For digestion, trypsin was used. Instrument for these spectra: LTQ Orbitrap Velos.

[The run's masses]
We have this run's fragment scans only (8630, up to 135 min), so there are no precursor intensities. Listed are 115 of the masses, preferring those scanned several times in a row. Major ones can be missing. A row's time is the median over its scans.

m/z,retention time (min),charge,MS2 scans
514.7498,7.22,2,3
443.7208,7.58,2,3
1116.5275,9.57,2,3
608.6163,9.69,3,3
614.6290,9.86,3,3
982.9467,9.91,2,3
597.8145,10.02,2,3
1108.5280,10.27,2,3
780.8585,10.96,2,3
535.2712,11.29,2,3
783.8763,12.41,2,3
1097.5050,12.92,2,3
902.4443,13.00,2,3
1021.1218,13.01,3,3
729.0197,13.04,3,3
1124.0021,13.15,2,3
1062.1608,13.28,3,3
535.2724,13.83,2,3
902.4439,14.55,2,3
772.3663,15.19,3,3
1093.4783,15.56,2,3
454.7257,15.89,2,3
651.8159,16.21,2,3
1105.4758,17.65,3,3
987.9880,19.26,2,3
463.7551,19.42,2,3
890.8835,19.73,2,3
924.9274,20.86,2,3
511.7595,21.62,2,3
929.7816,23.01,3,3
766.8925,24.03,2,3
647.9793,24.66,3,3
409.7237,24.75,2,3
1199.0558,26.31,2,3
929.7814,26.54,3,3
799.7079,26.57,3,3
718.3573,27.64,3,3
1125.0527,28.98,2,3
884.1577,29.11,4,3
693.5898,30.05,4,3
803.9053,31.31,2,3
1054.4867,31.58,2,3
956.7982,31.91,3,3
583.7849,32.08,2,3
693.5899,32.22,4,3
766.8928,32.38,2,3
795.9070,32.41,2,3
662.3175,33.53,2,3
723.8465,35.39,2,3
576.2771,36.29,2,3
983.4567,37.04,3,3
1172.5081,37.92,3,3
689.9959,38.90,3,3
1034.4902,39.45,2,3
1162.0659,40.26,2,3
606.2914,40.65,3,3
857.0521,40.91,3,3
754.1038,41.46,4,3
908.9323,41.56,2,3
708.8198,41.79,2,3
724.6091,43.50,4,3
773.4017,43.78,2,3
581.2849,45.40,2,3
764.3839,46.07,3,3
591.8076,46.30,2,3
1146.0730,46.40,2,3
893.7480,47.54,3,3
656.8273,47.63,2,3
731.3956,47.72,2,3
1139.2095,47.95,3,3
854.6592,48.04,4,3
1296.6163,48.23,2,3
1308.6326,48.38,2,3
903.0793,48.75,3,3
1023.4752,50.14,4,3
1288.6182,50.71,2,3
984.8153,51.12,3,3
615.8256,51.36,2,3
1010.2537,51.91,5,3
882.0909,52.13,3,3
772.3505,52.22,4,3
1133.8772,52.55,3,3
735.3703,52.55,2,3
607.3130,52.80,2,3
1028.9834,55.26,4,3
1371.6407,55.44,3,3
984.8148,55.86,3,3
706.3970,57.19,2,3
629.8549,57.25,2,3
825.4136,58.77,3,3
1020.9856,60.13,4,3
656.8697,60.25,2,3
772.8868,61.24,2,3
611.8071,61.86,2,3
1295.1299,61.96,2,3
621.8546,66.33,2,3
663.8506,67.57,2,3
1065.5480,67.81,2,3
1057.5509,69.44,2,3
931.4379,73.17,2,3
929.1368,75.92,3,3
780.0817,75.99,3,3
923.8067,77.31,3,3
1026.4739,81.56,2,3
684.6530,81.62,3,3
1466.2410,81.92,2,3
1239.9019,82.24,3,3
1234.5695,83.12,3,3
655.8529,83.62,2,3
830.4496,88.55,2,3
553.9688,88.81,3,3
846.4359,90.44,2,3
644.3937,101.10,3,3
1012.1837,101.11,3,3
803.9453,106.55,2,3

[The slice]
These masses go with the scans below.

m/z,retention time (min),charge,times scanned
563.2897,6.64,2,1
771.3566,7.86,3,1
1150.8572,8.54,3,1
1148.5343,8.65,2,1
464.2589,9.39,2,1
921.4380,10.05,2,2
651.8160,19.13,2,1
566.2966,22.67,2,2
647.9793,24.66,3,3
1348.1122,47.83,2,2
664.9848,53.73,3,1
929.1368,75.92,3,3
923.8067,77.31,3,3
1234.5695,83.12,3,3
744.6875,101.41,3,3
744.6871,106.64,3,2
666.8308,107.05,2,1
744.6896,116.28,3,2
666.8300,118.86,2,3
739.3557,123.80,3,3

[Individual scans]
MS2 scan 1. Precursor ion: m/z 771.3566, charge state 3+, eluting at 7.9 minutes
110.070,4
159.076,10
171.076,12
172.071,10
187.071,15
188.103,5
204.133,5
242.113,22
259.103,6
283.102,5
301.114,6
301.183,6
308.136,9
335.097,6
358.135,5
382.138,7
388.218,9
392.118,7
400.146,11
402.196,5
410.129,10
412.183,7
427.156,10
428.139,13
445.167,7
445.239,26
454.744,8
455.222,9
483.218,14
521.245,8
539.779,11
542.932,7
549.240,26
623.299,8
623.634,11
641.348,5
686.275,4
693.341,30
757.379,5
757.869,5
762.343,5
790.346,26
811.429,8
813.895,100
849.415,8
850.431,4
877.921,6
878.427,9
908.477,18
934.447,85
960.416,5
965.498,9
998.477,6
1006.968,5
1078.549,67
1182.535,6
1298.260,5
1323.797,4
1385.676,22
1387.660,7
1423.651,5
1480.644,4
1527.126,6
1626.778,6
Best match: GENGSP[Oxidation]GAP[Oxidation]GAP[Oxidation]GHP[Oxidation]GPP[Oxidation]GPVGP[Oxidation]AGK (0.75)
Fragment assignments: 204.133 = y2, 388.218 = y4, 445.239 = y5, 811.429 = y9, 908.477 = y10, 454.744 = y10 2+, 965.498 = y11, 1078.549 = y12, 539.779 = y12 2+, 1385.676 = y15, 693.341 = y15 2+, 757.379 = y17 2+, 1626.778 = y18, 813.895 = y18 2+, 849.415 = y19 2+, 877.921 = y20 2+, 934.447 = y21 2+, 187.071 = b2, 301.114 = b3, 358.135 = b4, 445.167 = b5, 686.275 = b8, 283.102 = b3-H2O, 427.156 = b5-H2O, 428.139 = b5-NH3, 159.076 = a2, 171.076 = int(P[Oxidation]G), 172.071 = int(NG), 242.113 = int(P[Oxidation]GA), 259.103 = int(NGS), 308.136 = int(P[Oxidation]GH), 412.183 = int(P[Oxidation]GAP[Oxidation]G), 483.218 = int(P[Oxidation]GAP[Oxidation]GA), 549.240 = int(P[Oxidation]GAP[Oxidation]GH), 110.070 = imm(H), 878.427 = y20 2+ M+1

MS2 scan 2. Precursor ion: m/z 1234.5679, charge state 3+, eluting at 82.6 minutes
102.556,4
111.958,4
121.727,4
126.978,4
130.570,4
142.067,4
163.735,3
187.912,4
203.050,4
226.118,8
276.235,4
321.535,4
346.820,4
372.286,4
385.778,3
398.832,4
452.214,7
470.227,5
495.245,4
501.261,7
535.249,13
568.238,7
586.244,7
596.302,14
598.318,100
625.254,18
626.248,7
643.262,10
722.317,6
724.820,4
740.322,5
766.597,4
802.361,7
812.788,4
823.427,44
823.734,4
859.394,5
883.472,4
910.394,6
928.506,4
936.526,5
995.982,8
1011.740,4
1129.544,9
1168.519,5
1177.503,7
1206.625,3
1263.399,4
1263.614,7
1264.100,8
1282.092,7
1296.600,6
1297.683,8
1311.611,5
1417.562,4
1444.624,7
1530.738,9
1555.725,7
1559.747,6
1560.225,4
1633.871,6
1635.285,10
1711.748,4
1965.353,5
Best match: TGDSGPAGPP[Oxidation]GPP[Oxidation]GP[Oxidation]PGP[Oxidation]PGPPSGGYDFSFLPQPPQEK (0.10); else TGDSGPAGPP[Oxidation]GP[Oxidation]PGPP[Oxidation]GP[Oxidation]PGPPSGGYDFSFLPQPPQEK (0.10); else TGDSGPAGPP[Oxidation]GP[Oxidation]PGP[Oxidation]PGPP[Oxidation]GPPSGGYDFSFLPQPPQEK (0.10)
Fragment assignments (top candidate): 501.261 = y4, 598.318 = y5, 823.427 = y7, 936.526 = y8, 995.982 = y18 2+, 1129.544 = y21 2+, 586.244 = b7, 643.262 = b8, 740.322 = b9, 910.394 = b11, 1177.503 = b14, 1444.624 = b17, 1711.748 = b20, 568.238 = b7-H2O, 625.254 = b8-H2O, 722.317 = b9-H2O, 226.118 = int(PQ), 452.214 = int(PPQE), 535.249 = int(PP[Oxidation]GPP[Oxidation]G)

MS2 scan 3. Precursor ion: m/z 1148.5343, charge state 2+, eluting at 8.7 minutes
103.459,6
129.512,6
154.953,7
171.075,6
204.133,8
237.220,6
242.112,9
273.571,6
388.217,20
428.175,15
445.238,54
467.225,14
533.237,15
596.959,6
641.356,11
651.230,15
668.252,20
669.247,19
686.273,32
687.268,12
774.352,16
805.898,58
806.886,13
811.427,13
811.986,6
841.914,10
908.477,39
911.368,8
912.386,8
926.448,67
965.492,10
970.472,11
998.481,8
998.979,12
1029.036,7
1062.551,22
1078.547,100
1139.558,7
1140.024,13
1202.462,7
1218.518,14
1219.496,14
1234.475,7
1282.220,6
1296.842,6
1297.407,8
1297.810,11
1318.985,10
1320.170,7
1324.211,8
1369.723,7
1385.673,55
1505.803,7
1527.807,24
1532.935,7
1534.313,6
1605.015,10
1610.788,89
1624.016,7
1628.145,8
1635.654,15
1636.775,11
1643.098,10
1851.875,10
Best match: GENGSP[Oxidation]GAPGAP[Oxidation]GHP[Oxidation]GPP[Oxidation]GPVGP[Oxidation]AGK (0.40)
Fragment assignments: 204.133 = y2, 388.217 = y4, 445.238 = y5, 641.356 = y7, 811.427 = y9, 908.477 = y10, 965.492 = y11, 1078.547 = y12, 1385.673 = y15, 1610.788 = y18, 805.898 = y18 2+, 1851.875 = y21, 926.448 = y21 2+, 998.481 = y23 2+, 686.273 = b8, 911.368 = b11, 1218.518 = b14, 668.252 = b8-H2O, 669.247 = b8-NH3, 1140.024 = p-NH3 2+, 171.075 = int(P[Oxidation]G), 242.112 = int(P[Oxidation]GA), 467.225 = int(P[Oxidation]GAPGA), 998.979 = y23 2+ M+1

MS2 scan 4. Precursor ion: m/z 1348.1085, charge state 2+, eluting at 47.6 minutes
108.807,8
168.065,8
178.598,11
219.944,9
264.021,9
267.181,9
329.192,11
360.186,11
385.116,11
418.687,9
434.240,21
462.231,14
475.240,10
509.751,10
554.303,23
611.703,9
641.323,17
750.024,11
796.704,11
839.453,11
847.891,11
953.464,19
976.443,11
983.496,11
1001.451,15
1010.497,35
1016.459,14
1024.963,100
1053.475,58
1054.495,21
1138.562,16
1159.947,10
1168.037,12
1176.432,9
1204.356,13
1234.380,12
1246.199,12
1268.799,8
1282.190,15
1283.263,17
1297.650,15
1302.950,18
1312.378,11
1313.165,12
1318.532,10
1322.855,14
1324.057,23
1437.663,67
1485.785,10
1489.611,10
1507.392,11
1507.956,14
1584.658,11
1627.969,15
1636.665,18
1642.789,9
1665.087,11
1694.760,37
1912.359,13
Best match: GFSGLQGPPGPPGSPGEQGPSGASGPAGPR with a calcium ion in place of two protons (+37.947 Da) (unlocalised) (0.40)
Fragment assignments: 329.192 = y3, 554.303 = y6, 953.464 = y11, 1010.497 = y12, 1138.562 = y13, 976.443 = y22 2+, 1024.963 = y23 2+, 1053.475 = y24 2+, 462.231 = b5, 1016.459 = y23-NH3 2+, 434.240 = a5

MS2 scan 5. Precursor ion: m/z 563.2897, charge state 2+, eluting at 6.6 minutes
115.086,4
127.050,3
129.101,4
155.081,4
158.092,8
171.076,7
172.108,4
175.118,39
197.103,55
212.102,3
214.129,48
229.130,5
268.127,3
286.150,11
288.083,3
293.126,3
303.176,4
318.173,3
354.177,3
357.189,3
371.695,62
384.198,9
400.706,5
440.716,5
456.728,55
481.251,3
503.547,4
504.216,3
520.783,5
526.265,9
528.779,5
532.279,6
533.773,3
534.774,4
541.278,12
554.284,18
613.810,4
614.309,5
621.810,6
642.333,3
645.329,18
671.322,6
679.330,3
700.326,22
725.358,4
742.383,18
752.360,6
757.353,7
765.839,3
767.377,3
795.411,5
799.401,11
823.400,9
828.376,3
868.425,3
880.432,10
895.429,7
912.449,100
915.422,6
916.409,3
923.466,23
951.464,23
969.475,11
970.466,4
Best match: GRP[Oxidation]GPP[Oxidation]GTAGAR (0.75)
Fragment assignments: 175.118 = y1, 303.176 = y3, 532.279 = y6, 645.329 = y7, 742.383 = y8, 371.695 = y8 2+, 799.401 = y9, 912.449 = y10, 456.728 = y10 2+, 534.774 = y11 2+, 214.129 = b2, 384.198 = b4, 481.251 = b5, 752.360 = b8, 823.400 = b9, 880.432 = b10, 440.716 = b10 2+, 951.464 = b11, 158.092 = y1-NH3, 229.130 = y2-NH3, 286.150 = y3-NH3, 357.189 = y4-NH3, 725.358 = y8-NH3, 895.429 = y10-NH3, 526.265 = y11-NH3 2+, 197.103 = b2-NH3, 795.411 = a9, 923.466 = a11, 554.284 = p-H2O 2+, 155.081 = int(GP), 171.076 = int(P[Oxidation]G), 268.127 = int(P[Oxidation]GP)

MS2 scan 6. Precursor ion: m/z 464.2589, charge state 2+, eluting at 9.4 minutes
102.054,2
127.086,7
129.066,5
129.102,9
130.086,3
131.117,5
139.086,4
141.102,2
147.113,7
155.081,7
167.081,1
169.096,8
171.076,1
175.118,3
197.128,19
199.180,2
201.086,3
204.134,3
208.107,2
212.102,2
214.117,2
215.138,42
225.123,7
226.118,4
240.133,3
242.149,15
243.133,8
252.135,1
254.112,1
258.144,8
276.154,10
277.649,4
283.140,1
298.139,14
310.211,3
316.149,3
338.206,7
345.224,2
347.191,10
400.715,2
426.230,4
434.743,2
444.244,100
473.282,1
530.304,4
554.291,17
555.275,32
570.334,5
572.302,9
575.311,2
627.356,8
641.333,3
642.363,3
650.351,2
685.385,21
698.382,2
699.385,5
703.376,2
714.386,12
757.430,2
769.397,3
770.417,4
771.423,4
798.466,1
Best match: EIIQPAEK (0.99)
Fragment assignments: 147.113 = y1, 276.154 = y2, 347.191 = y3, 444.244 = y4, 572.302 = y5, 685.385 = y6, 798.466 = y7, 243.133 = b2, 129.102 = y1-H2O, 130.086 = y1-NH3, 258.144 = y2-H2O, 426.230 = y4-H2O, 554.291 = y5-H2O, 555.275 = y5-NH3, 277.649 = y5-H2O 2+, 225.123 = b2-H2O, 338.206 = b3-H2O, 102.054 = a1, 215.138 = a2, 141.102 = int(PA-CO), 169.096 = int(PA), 201.086 = int(AE), 226.118 = int(QP), 242.149 = int(IQ), 298.139 = int(PAE)

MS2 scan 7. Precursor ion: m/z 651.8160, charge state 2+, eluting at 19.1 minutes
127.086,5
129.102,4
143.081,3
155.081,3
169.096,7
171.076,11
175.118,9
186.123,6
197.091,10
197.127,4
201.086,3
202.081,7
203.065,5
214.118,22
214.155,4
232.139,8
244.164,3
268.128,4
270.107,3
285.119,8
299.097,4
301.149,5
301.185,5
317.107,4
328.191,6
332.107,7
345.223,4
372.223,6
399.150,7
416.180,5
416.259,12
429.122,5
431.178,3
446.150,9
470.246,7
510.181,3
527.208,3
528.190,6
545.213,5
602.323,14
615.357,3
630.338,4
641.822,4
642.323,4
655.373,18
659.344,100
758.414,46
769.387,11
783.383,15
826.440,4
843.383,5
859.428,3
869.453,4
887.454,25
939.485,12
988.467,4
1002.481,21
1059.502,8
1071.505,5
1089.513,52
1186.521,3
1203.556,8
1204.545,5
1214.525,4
Best match: VNSDEVGGEALGR (0.99)
Fragment assignments: 175.118 = y1, 232.139 = y2, 345.223 = y3, 416.259 = y4, 602.323 = y6, 659.344 = y7, 758.414 = y8, 887.454 = y9, 1002.481 = y10, 1089.513 = y11, 1203.556 = y12, 214.118 = b2, 301.149 = b3, 416.180 = b4, 545.213 = b5, 642.323 = y7-NH3, 1186.521 = y12-NH3, 197.091 = b2-NH3, 399.150 = b4-NH3, 527.208 = b5-H2O, 528.190 = b5-NH3, 186.123 = a2, 201.086 = int(EA), 202.081 = int(NS), 203.065 = int(SD), 299.097 = int(NSD-H2O), 317.107 = int(NSD), 332.107 = int(SDE), 431.178 = int(SDEV), 446.150 = int(NSDE)

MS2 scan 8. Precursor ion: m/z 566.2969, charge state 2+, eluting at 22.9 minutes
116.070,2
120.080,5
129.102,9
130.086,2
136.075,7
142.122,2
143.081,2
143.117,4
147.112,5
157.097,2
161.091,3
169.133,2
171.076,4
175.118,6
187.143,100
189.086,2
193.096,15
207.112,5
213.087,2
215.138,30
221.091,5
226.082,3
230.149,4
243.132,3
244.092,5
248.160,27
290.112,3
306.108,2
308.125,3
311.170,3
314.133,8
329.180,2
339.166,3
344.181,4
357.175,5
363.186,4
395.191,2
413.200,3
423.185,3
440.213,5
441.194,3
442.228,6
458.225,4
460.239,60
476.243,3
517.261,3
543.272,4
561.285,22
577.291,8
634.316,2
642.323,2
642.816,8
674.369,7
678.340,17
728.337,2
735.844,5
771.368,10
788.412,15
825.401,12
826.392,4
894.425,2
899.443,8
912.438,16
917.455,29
Best match: TLENLTPDTK (0.99)
Fragment assignments: 147.112 = y1, 248.160 = y2, 363.186 = y3, 460.239 = y4, 561.285 = y5, 674.369 = y6, 788.412 = y7, 917.455 = y8, 215.138 = b2, 344.181 = b3, 458.225 = b4, 129.102 = y1-H2O, 130.086 = y1-NH3, 230.149 = y2-H2O, 442.228 = y4-H2O, 543.272 = y5-H2O, 899.443 = y8-H2O, 440.213 = b4-H2O, 441.194 = b4-NH3, 187.143 = a2, 213.087 = int(PD), 226.082 = int(EN-H2O), 243.132 = int(LE), 244.092 = int(EN), 311.170 = int(NLT-H2O), 314.133 = int(TPD), 329.180 = int(NLT), 339.166 = int(LEN-H2O), 357.175 = int(LEN)
Likely interfering peptide: GYSFTTTAER/2 at m/z 566.76, with 175.118 = y1, 221.091 = b2, 308.125 = b3, 476.243 = y4, 577.291 = y5, 678.340 = y6, 912.438 = y8

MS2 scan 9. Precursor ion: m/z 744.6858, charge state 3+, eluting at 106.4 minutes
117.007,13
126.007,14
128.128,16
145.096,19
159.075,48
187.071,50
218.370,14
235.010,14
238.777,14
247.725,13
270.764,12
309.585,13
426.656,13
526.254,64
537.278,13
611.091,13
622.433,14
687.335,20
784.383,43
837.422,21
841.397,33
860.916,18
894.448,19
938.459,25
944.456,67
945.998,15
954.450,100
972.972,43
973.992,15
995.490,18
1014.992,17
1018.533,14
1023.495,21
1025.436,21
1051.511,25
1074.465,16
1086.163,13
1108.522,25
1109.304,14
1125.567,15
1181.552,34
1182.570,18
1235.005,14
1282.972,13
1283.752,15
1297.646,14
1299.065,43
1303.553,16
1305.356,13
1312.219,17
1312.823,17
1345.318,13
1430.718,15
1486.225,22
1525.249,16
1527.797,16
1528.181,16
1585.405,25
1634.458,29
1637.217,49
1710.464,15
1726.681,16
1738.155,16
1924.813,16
Best match: GETGPAGRP[Oxidation]GEVGPP[Oxidation]GPP[Oxidation]GP[Oxidation]AGEK (0.35)
Fragment assignments: 687.335 = y7, 784.383 = y8, 841.397 = y9, 954.450 = y10, 1051.511 = y11, 526.254 = y11 2+, 1108.522 = y12, 944.456 = y20 2+, 972.972 = y21 2+, 1023.495 = y22 2+, 187.071 = b2, 1181.552 = b13, 1014.992 = y22-NH3 2+, 159.075 = a2

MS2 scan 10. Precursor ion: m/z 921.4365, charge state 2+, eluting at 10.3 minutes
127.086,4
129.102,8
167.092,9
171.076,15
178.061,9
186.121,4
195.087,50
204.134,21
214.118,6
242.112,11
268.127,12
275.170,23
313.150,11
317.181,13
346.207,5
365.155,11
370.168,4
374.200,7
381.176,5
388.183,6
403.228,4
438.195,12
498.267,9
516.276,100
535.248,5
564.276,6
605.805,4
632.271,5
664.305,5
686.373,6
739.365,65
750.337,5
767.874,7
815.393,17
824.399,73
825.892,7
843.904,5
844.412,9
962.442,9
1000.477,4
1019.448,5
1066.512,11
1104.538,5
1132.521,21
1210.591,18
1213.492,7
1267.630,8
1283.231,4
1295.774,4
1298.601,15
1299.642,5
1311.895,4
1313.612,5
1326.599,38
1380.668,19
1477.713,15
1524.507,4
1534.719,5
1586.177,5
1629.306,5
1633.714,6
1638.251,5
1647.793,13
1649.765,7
Best match: GHP[Oxidation]GPP[Oxidation]GPP[Oxidation]GEQGLP[Oxidation]GAAGK (0.70)
Fragment assignments: 204.134 = y2, 275.170 = y3, 346.207 = y4, 403.228 = y5, 516.276 = y6, 686.373 = y8, 1210.591 = y13, 605.805 = y13 2+, 1267.630 = y14, 1380.668 = y15, 1477.713 = y16, 739.365 = y16 2+, 767.874 = y17 2+, 1647.793 = y18, 824.399 = y18 2+, 195.087 = b2, 365.155 = b4, 632.271 = b7, 1326.599 = b14, 129.102 = y1-H2O, 815.393 = y18-H2O 2+, 167.092 = a2, 1298.601 = a14, 171.076 = int(P[Oxidation]G), 242.112 = int(P[Oxidation]GA), 268.127 = int(P[Oxidation]GP), 313.150 = int(P[Oxidation]GAA), 370.168 = int(P[Oxidation]GAAG), 381.176 = int(P[Oxidation]GPP[Oxidation]), 438.195 = int(P[Oxidation]GPP[Oxidation]G), 535.248 = int(P[Oxidation]GPP[Oxidation]GP)

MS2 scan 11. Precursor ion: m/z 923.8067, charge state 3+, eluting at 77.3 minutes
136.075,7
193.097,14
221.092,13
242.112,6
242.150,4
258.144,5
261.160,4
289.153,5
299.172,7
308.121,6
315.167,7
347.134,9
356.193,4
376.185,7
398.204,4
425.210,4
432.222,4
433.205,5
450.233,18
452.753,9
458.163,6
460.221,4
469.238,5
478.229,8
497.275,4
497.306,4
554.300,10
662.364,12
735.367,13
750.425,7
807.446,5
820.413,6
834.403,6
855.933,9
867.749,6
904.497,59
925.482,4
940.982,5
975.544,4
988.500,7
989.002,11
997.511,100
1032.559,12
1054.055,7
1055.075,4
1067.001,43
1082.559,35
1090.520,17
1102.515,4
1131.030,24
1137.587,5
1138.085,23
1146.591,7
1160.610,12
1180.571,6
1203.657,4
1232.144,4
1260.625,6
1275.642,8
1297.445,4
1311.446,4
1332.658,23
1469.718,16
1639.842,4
Best match: GYSGLQGLP[Oxidation]GLAGLHGDQGAPGPVGPAGPR (0.90)
Fragment assignments: 497.275 = y5, 554.300 = y6, 750.425 = y8, 807.446 = y9, 904.497 = y10, 452.753 = y10 2+, 975.544 = y11, 1032.559 = y12, 1160.610 = y13, 1275.642 = y14, 1332.658 = y15, 1469.718 = y16, 735.367 = y16 2+, 1639.842 = y18, 820.413 = y18 2+, 855.933 = y19 2+, 940.982 = y21 2+, 997.511 = y22 2+, 1054.055 = y23 2+, 1082.559 = y24 2+, 1146.591 = y25 2+, 221.092 = b2, 308.121 = b3, 478.229 = b5, 988.500 = y22-H2O 2+, 989.002 = y22-NH3 2+, 1137.587 = y25-H2O 2+, 1138.085 = y25-NH3 2+, 347.134 = b4-H2O, 460.221 = b5-H2O, 193.097 = a2, 450.233 = a5, 242.150 = int(LQ), 258.144 = int(SGL), 299.172 = int(GLQ), 356.193 = int(GLQG), 136.075 = imm(Y)

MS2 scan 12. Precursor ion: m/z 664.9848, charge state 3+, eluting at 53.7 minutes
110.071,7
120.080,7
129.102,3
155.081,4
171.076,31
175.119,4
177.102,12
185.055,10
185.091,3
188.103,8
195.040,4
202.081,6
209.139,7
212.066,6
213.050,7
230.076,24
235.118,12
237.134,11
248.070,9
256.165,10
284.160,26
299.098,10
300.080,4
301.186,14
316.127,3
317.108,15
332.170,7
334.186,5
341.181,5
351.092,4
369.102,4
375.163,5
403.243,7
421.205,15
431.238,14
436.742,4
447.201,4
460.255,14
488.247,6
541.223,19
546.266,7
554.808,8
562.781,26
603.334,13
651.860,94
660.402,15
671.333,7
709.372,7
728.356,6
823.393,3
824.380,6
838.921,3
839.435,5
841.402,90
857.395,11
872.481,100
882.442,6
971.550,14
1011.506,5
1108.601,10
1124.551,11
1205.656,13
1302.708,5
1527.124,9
Best match: DNSC[Carbamidomethyl]VDPPHVPN[Deamidated]ATIVTR (0.98)
Fragment assignments: 175.119 = y1, 660.402 = y6, 872.481 = y8, 436.742 = y8 2+, 971.550 = y9, 1108.601 = y10, 554.808 = y10 2+, 1205.656 = y11, 603.334 = y11 2+, 1302.708 = y12, 651.860 = y12 2+, 709.372 = y13 2+, 838.921 = y15 2+, 882.442 = y16 2+, 230.076 = b2, 317.108 = b3, 212.066 = b2-H2O, 213.050 = b2-NH3, 299.098 = b3-H2O, 300.080 = b3-NH3, 202.081 = a2, 209.139 = int(HV-CO), 235.118 = int(PH), 237.134 = int(HV), 248.070 = int(SC[Carbamidomethyl]), 332.170 = int(PPH), 334.186 = int(PHV), 431.238 = int(PPHV), 447.201 = int(DPPH), 546.266 = int(PHVPN[Deamidated]), 110.071 = imm(H)

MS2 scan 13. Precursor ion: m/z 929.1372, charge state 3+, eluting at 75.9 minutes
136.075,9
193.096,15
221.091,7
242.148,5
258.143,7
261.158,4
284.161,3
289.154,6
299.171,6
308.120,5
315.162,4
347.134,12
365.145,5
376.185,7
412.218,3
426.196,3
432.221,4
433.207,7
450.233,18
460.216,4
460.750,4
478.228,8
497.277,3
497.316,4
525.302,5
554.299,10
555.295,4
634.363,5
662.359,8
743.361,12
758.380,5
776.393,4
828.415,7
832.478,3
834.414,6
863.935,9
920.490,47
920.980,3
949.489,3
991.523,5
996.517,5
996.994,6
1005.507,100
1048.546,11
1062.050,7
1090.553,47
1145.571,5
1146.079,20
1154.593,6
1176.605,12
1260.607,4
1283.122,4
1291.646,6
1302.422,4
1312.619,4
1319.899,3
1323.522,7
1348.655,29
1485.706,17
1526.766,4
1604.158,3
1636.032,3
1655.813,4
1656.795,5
Against scan 11, this peptide measures about 15.99 Da heavier. Shared peaks include that scan's b2, b3, b5, y5 and y6. Moved by the same mass, divided by the ion's charge: scan 11's y10 to 920.490, y10 2+ to 460.750, y11 to 991.523, y12 to 1048.546, y13 to 1176.605.
Best match: GYSGLQGLP[Oxidation]GLAGLHGDQGAP[Oxidation]GPVGPAGPR (0.70); else GYSGLQGLP[Oxidation]GLAGLHGDQGAPGP[Oxidation]VGPAGPR (0.05)
Fragment assignments (top candidate): 497.277 = y5, 554.299 = y6, 920.490 = y10, 460.750 = y10 2+, 991.523 = y11, 1048.546 = y12, 1176.605 = y13, 1291.646 = y14, 1348.655 = y15, 1485.706 = y16, 743.361 = y16 2+, 1655.813 = y18, 828.415 = y18 2+, 863.935 = y19 2+, 1005.507 = y22 2+, 1062.050 = y23 2+, 1090.553 = y24 2+, 1154.593 = y25 2+, 221.091 = b2, 308.120 = b3, 365.145 = b4, 478.228 = b5, 776.393 = b8, 996.517 = y22-H2O 2+, 996.994 = y22-NH3 2+, 1145.571 = y25-H2O 2+, 1146.079 = y25-NH3 2+, 347.134 = b4-H2O, 460.216 = b5-H2O, 758.380 = b8-H2O, 193.096 = a2, 450.233 = a5, 242.148 = int(LQ), 258.143 = int(SGL), 284.161 = int(GLP[Oxidation]), 299.171 = int(GLQ), 412.218 = int(QGLP[Oxidation]), 525.302 = int(P[Oxidation]GLAGL), 136.075 = imm(Y)

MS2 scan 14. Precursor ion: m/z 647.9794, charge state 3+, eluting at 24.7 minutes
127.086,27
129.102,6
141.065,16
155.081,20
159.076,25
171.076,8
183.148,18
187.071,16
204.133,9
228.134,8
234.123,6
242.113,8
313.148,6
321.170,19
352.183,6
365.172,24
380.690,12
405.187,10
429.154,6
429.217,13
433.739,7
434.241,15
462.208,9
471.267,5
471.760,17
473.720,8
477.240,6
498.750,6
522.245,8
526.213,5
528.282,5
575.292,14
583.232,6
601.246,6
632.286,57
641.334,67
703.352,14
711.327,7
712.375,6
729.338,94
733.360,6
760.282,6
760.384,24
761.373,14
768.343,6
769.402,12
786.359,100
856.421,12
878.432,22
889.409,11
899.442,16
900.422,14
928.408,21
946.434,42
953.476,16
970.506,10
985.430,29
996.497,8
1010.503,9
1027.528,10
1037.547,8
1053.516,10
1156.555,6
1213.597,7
Best match: GEP[Oxidation]GPHGIQGPIGPP[Oxidation]GEEGK (0.35)
Fragment assignments: 204.133 = y2, 632.286 = y6, 729.338 = y7, 365.172 = y7 2+, 786.359 = y8, 899.442 = y9, 996.497 = y10, 498.750 = y10 2+, 1053.516 = y11, 878.432 = y18 2+, 187.071 = b2, 889.409 = b9, 946.434 = b10, 473.720 = b10 2+, 522.245 = b11 2+, 1213.597 = b13, 129.102 = y1-H2O, 711.327 = y7-H2O, 768.343 = y8-H2O, 159.076 = a2, 127.086 = int(GP-CO), 155.081 = int(GP), 171.076 = int(P[Oxidation]G), 405.187 = int(P[Oxidation]GPH), 462.208 = int(P[Oxidation]GPHG), 526.213 = int(PP[Oxidation]GEE), 575.292 = int(P[Oxidation]GPHGI), 583.232 = int(PP[Oxidation]GEEG)

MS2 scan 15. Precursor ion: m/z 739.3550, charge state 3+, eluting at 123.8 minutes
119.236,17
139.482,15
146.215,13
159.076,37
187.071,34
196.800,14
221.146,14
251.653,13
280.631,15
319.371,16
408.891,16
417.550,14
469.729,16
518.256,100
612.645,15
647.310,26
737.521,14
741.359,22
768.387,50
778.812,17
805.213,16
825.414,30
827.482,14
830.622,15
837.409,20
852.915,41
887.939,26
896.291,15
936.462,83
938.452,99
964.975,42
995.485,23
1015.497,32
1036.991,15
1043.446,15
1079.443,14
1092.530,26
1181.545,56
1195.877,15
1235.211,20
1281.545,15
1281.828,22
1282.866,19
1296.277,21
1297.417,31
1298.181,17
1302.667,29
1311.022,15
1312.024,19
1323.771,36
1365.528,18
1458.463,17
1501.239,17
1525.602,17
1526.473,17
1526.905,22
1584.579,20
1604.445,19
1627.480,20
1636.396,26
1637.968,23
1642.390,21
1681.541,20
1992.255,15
Best match: GETGPAGRP[Oxidation]GEVGPP[Oxidation]GPP[Oxidation]GPAGEK (0.35)
Fragment assignments: 768.387 = y8, 825.414 = y9, 938.452 = y10, 469.729 = y10 2+, 518.256 = y11 2+, 1092.530 = y12, 887.939 = y19 2+, 936.462 = y20 2+, 964.975 = y21 2+, 1015.497 = y22 2+, 187.071 = b2, 1181.545 = b13, 159.076 = a2

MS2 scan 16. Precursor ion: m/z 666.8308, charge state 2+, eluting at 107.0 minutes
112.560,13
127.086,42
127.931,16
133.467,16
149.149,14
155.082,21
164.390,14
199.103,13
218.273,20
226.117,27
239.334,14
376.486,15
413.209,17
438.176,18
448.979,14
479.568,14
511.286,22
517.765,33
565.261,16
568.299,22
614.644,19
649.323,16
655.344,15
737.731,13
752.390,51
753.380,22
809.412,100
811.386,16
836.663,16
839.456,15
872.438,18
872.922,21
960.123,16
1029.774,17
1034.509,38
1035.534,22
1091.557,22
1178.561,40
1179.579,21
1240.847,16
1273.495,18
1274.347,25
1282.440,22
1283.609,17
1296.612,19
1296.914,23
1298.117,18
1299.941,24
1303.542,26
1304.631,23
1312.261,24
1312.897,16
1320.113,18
Best match: GPSGPQGPSGPP[Oxidation]GPK (0.65)
Fragment assignments: 511.286 = y5, 568.299 = y6, 655.344 = y7, 752.390 = y8, 809.412 = y9, 1034.509 = y11, 517.765 = y11 2+, 1091.557 = y12, 1178.561 = y13, 155.082 = b2, 127.086 = a2

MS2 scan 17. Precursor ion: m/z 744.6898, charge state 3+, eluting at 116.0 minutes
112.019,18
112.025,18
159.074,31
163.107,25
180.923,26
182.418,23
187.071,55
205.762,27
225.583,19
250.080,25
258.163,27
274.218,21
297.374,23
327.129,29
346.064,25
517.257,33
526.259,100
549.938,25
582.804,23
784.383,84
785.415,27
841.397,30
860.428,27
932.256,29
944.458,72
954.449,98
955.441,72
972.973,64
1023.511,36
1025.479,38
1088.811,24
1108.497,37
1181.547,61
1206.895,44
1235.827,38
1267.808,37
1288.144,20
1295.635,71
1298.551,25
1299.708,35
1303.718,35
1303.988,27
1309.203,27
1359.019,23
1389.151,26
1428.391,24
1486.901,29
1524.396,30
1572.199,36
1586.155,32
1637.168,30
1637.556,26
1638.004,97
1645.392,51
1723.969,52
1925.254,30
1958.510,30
Best match: GETGPAGRP[Oxidation]GEVGPP[Oxidation]GPP[Oxidation]GP[Oxidation]AGEK (0.35)
Fragment assignments: 517.257 = y5, 784.383 = y8, 841.397 = y9, 954.449 = y10, 526.259 = y11 2+, 860.428 = y18 2+, 944.458 = y20 2+, 972.973 = y21 2+, 1023.511 = y22 2+, 187.071 = b2, 1025.479 = b11, 1181.547 = b13, 327.129 = b4-H2O, 159.074 = a2

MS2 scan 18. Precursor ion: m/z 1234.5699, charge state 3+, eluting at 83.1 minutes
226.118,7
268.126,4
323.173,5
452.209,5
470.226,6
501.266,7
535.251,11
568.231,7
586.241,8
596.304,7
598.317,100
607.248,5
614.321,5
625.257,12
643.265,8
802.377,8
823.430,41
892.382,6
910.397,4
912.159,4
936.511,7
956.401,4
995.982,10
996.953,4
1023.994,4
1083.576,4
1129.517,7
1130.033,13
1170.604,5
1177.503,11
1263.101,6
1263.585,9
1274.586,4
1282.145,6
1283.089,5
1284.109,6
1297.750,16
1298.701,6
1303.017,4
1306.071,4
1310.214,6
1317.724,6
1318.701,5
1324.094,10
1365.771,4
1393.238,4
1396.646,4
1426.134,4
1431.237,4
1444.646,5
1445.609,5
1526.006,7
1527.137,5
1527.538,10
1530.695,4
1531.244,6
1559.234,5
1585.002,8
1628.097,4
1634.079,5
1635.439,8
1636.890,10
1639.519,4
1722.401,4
Best match: TGDSGPAGP[Oxidation]PGPP[Oxidation]GPP[Oxidation]GP[Oxidation]PGPPSGGYDFSFLPQPPQEK (0.10); else TGDSGPAGP[Oxidation]PGP[Oxidation]PGPP[Oxidation]GPP[Oxidation]GPPSGGYDFSFLPQPPQEK (0.10); else TGDSGPAGPP[Oxidation]GP[Oxidation]PGPP[Oxidation]GP[Oxidation]PGPPSGGYDFSFLPQPPQEK (0.10)
Fragment assignments (top candidate): 501.266 = y4, 598.317 = y5, 823.430 = y7, 936.511 = y8, 1083.576 = y9, 1170.604 = y10, 995.982 = y18 2+, 1263.101 = y24 2+, 1396.646 = y27 2+, 586.241 = b7, 643.265 = b8, 910.397 = b11, 1177.503 = b14, 1274.586 = b15, 1444.646 = b17, 1283.089 = y25-NH3 2+, 568.231 = b7-H2O, 625.257 = b8-H2O, 892.382 = b11-H2O, 226.118 = int(PQ), 268.126 = int(GP[Oxidation]P), 323.173 = int(PQP), 452.209 = int(PPQE), 535.251 = int(P[Oxidation]PGPP[Oxidation]G)

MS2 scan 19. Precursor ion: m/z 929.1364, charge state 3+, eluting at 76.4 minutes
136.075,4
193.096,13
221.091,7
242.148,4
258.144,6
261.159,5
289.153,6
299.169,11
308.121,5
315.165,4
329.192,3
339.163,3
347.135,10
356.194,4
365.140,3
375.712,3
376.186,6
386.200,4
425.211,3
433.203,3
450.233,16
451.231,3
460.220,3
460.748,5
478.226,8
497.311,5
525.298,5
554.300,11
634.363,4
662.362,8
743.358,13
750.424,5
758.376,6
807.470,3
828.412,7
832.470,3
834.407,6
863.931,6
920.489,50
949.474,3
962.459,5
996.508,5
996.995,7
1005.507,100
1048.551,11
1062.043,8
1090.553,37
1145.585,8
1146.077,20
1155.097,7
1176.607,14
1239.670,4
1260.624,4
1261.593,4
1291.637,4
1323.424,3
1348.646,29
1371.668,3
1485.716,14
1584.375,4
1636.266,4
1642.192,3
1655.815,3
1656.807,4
Against scan 11, the neutral mass is about 15.99 Da heavier. Shared peaks include that scan's b2, b3, b5, y6 and y8. Shifted by that mass, divided by the ion's charge: that scan's y10 to 920.489, y10 2+ to 460.748, y12 to 1048.551, y13 to 1176.607, y14 to 1291.637.
Best match: GYSGLQGLP[Oxidation]GLAGLHGDQGAP[Oxidation]GPVGPAGPR (0.70)
Fragment assignments: 329.192 = y3, 554.300 = y6, 750.424 = y8, 375.712 = y8 2+, 920.489 = y10, 460.748 = y10 2+, 1048.551 = y12, 1176.607 = y13, 1291.637 = y14, 1348.646 = y15, 1485.716 = y16, 743.358 = y16 2+, 1655.815 = y18, 828.412 = y18 2+, 863.931 = y19 2+, 1005.507 = y22 2+, 1062.043 = y23 2+, 1090.553 = y24 2+, 221.091 = b2, 308.121 = b3, 365.140 = b4, 478.226 = b5, 996.508 = y22-H2O 2+, 996.995 = y22-NH3 2+, 1145.585 = y25-H2O 2+, 1146.077 = y25-NH3 2+, 347.135 = b4-H2O, 460.220 = b5-H2O, 758.376 = b8-H2O, 193.096 = a2, 450.233 = a5, 242.148 = int(LQ), 258.144 = int(SGL), 299.169 = int(GLQ), 339.163 = int(AP[Oxidation]GP), 386.200 = int(SGLQ), 525.298 = int(P[Oxidation]GLAGL), 136.075 = imm(Y), 1656.807 = y18 M+1

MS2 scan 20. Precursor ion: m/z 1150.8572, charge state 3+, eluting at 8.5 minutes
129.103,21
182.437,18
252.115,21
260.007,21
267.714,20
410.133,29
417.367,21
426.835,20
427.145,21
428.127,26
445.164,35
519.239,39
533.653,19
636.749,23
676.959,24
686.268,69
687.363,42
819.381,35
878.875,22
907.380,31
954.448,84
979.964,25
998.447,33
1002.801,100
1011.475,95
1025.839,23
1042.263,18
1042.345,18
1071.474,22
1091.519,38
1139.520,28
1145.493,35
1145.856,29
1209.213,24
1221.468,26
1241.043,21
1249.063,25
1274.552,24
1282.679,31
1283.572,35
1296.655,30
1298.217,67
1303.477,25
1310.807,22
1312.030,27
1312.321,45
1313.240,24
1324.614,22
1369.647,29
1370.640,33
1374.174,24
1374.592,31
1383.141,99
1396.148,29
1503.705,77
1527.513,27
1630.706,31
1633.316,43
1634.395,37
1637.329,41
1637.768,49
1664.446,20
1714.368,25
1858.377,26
Best match: GNSGEP[Oxidation]GAP[Oxidation]GNKGDTGAKGEP[Oxidation]GATGVQGPP[Oxidation]GPAGEEGK (0.35)
Fragment assignments: 519.239 = y5, 954.448 = y10, 1011.475 = y11, 1139.520 = y12, 1637.768 = y18, 819.381 = y18 2+, 1383.141 = y30 2+, 1503.705 = y33 2+, 445.164 = b5, 686.268 = b8, 907.380 = b20 2+, 1249.063 = b28 2+, 129.103 = y1-H2O

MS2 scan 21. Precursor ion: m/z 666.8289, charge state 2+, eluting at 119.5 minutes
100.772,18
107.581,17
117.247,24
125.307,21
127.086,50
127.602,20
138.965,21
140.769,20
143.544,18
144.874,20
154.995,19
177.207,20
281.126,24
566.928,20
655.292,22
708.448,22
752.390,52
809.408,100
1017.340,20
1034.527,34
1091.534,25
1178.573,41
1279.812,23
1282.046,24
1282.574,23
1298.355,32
Best match: GPSGPQGPSGPP[Oxidation]GPK (0.35)
Fragment assignments: 752.390 = y8, 809.408 = y9, 1034.527 = y11, 1091.534 = y12, 1178.573 = y13, 281.126 = b4-H2O, 127.086 = a2

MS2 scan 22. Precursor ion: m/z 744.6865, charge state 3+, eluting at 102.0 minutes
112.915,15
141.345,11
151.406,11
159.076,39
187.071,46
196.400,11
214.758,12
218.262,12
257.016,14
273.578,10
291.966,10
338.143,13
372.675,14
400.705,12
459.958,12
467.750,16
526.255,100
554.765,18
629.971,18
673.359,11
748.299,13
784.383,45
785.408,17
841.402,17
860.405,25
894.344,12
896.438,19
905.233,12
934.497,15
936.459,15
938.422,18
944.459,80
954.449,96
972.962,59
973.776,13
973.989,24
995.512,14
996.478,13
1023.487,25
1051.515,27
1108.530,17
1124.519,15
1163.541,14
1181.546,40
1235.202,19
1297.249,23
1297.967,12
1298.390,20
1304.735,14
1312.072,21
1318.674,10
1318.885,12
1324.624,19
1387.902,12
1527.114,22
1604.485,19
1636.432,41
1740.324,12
Best match: GETGPAGRP[Oxidation]GEVGPP[Oxidation]GP[Oxidation]P[Oxidation]GPAGEK (0.15); else GETGPAGRP[Oxidation]GEVGPP[Oxidation]GPP[Oxidation]GP[Oxidation]AGEK (0.15)
Fragment assignments (top candidate): 784.383 = y8, 841.402 = y9, 954.449 = y10, 1051.515 = y11, 526.255 = y11 2+, 1108.530 = y12, 554.765 = y12 2+, 860.405 = y18 2+, 944.459 = y20 2+, 972.962 = y21 2+, 1023.487 = y22 2+, 187.071 = b2, 896.438 = b10, 1124.519 = b12, 1181.546 = b13, 1163.541 = b13-H2O, 159.076 = a2

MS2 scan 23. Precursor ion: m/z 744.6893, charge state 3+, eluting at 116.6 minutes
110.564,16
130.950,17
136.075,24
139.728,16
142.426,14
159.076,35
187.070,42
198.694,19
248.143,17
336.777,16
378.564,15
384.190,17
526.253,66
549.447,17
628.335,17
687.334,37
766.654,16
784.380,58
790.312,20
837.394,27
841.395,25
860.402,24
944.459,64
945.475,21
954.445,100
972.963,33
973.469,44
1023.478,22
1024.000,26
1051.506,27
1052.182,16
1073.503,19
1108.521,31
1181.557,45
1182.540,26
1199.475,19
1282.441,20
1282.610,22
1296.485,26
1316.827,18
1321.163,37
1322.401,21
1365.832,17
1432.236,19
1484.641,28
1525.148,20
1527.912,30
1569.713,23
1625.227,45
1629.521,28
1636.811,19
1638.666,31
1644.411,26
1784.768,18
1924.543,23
Best match: GETGPAGRP[Oxidation]GEVGPP[Oxidation]GPP[Oxidation]GP[Oxidation]AGEK (0.35)
Fragment assignments: 687.334 = y7, 784.380 = y8, 841.395 = y9, 954.445 = y10, 1051.506 = y11, 526.253 = y11 2+, 1108.521 = y12, 860.402 = y18 2+, 944.459 = y20 2+, 972.963 = y21 2+, 1023.478 = y22 2+, 187.070 = b2, 1181.557 = b13, 159.076 = a2, 973.469 = y21 2+ M+1

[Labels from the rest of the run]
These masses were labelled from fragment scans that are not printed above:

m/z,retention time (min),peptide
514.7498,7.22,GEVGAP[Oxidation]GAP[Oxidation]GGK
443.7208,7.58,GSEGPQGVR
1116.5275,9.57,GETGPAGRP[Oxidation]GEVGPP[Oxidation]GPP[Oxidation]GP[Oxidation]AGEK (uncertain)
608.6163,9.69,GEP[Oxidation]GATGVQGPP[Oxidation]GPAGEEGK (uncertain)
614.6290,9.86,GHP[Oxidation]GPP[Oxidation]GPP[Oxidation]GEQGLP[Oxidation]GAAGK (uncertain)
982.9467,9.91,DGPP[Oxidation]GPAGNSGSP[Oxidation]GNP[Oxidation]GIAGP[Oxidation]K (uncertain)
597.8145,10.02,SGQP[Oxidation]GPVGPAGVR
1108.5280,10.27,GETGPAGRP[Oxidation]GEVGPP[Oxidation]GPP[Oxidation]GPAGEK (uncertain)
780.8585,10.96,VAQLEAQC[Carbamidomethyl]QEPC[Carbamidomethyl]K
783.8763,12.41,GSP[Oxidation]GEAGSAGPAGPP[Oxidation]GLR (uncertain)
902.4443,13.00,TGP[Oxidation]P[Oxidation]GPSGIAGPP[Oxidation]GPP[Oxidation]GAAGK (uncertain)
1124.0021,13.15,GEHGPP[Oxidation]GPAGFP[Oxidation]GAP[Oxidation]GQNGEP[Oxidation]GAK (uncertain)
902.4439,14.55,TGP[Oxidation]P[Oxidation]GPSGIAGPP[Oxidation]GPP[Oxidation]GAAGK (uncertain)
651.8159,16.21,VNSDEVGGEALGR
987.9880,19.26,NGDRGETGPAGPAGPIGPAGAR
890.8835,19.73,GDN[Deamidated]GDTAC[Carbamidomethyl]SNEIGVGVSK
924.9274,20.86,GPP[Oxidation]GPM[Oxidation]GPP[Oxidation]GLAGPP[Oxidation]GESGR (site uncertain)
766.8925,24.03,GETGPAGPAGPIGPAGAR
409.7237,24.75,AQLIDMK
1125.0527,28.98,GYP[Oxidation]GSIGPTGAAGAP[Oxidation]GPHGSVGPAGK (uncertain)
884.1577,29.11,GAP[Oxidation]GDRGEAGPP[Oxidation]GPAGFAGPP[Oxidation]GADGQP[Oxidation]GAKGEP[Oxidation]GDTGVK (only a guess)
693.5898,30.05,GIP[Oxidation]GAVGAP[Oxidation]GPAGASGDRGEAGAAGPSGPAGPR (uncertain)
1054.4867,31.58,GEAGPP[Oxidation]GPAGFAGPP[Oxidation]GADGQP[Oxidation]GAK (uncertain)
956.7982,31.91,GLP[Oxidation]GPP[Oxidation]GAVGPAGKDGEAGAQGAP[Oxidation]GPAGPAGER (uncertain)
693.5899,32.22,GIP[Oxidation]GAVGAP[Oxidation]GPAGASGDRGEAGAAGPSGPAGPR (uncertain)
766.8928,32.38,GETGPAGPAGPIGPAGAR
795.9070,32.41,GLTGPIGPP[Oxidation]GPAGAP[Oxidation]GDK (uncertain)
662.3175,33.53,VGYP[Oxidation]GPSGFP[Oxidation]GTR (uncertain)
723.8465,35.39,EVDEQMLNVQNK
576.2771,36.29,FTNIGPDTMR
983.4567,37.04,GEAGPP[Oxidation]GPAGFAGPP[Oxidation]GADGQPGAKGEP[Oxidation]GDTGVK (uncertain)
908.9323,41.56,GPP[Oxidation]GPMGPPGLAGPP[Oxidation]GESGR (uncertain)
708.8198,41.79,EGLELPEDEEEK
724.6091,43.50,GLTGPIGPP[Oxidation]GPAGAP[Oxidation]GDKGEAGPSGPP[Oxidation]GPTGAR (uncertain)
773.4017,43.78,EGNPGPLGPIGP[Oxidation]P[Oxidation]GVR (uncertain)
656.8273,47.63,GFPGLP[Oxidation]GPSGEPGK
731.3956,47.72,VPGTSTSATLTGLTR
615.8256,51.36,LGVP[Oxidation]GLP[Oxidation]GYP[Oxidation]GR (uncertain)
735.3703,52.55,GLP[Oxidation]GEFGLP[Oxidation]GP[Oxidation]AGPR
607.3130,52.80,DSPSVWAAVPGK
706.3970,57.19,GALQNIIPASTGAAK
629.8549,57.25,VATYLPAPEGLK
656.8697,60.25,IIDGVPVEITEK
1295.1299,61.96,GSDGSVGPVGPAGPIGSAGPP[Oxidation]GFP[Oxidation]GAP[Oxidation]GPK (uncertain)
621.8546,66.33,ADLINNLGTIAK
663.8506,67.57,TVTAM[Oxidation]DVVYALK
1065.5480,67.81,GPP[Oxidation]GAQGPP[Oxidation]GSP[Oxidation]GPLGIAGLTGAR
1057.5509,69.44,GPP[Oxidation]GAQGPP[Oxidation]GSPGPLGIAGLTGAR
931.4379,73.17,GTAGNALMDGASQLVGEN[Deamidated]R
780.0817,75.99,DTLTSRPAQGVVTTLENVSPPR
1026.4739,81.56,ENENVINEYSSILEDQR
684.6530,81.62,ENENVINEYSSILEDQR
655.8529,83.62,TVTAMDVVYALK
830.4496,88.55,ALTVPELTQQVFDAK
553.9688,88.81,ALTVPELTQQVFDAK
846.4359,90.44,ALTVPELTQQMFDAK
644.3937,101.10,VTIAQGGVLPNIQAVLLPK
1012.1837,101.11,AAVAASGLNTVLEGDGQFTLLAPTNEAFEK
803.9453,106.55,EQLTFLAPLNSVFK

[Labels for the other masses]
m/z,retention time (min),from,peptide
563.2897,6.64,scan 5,GRP[Oxidation]GPP[Oxidation]GTAGAR (uncertain)
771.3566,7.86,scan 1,GENGSP[Oxidation]GAP[Oxidation]GAP[Oxidation]GHP[Oxidation]GPP[Oxidation]GPVGP[Oxidation]AGK (uncertain)
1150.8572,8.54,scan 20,GNSGEP[Oxidation]GAP[Oxidation]GNKGDTGAKGEP[Oxidation]GATGVQGPP[Oxidation]GPAGEEGK (only a guess)
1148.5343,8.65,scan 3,GENGSP[Oxidation]GAPGAP[Oxidation]GHP[Oxidation]GPP[Oxidation]GPVGP[Oxidation]AGK (only a guess)
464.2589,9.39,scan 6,EIIQPAEK
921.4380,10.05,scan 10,GHP[Oxidation]GPP[Oxidation]GPP[Oxidation]GEQGLP[Oxidation]GAAGK (uncertain)
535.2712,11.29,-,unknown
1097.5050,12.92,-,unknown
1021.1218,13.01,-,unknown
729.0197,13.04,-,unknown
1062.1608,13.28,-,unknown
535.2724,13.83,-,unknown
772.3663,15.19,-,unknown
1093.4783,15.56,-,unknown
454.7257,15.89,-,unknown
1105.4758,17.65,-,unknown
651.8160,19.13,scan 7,VNSDEVGGEALGR
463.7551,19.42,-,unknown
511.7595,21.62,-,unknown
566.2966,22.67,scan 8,TLENLTPDTK
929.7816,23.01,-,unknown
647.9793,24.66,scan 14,GEP[Oxidation]GPHGIQGPIGPP[Oxidation]GEEGK (only a guess)
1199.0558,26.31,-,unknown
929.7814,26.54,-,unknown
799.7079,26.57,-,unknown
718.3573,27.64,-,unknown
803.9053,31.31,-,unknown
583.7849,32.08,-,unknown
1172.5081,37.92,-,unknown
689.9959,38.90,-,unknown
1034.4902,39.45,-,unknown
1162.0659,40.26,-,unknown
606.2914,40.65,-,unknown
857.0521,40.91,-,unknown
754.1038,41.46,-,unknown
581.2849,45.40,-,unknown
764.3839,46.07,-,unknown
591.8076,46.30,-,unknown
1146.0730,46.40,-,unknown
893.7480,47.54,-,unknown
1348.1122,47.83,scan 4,"GFSGLQGPPGPPGSPGEQGPSGASGPAGPR and a calcium ion in place of two protons (+37.947 Da), position not fixed by the fragments (only a guess)"
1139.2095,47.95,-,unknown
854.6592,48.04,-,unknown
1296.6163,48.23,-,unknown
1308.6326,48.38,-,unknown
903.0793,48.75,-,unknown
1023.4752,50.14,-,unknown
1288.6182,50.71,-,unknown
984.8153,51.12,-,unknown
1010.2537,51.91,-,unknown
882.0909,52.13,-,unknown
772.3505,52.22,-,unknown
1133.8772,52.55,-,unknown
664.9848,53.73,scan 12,DNSC[Carbamidomethyl]VDPPHVPN[Deamidated]ATIVTR
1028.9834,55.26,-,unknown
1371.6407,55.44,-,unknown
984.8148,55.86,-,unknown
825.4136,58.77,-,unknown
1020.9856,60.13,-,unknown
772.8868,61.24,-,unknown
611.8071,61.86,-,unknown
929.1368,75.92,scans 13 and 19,GYSGLQGLP[Oxidation]GLAGLHGDQGAP[Oxidation]GPVGPAGPR (uncertain)
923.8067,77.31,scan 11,GYSGLQGLP[Oxidation]GLAGLHGDQGAPGPVGPAGPR
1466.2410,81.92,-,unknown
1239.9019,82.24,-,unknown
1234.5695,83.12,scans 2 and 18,TGDSGPAGP[Oxidation]PGPP[Oxidation]GPP[Oxidation]GP[Oxidation]PGPPSGGYDFSFLPQPPQEK (only a guess)
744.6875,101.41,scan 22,GETGPAGRP[Oxidation]GEVGPP[Oxidation]GP[Oxidation]P[Oxidation]GPAGEK (only a guess)
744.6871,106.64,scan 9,GETGPAGRP[Oxidation]GEVGPP[Oxidation]GPP[Oxidation]GP[Oxidation]AGEK (only a guess)
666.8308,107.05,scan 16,GPSGPQGPSGPP[Oxidation]GPK (uncertain)
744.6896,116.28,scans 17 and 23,GETGPAGRP[Oxidation]GEVGPP[Oxidation]GPP[Oxidation]GP[Oxidation]AGEK (only a guess)
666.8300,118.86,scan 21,GPSGPQGPSGPP[Oxidation]GPK (only a guess)
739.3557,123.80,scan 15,GETGPAGRP[Oxidation]GEVGPP[Oxidation]GPP[Oxidation]GPAGEK (only a guess)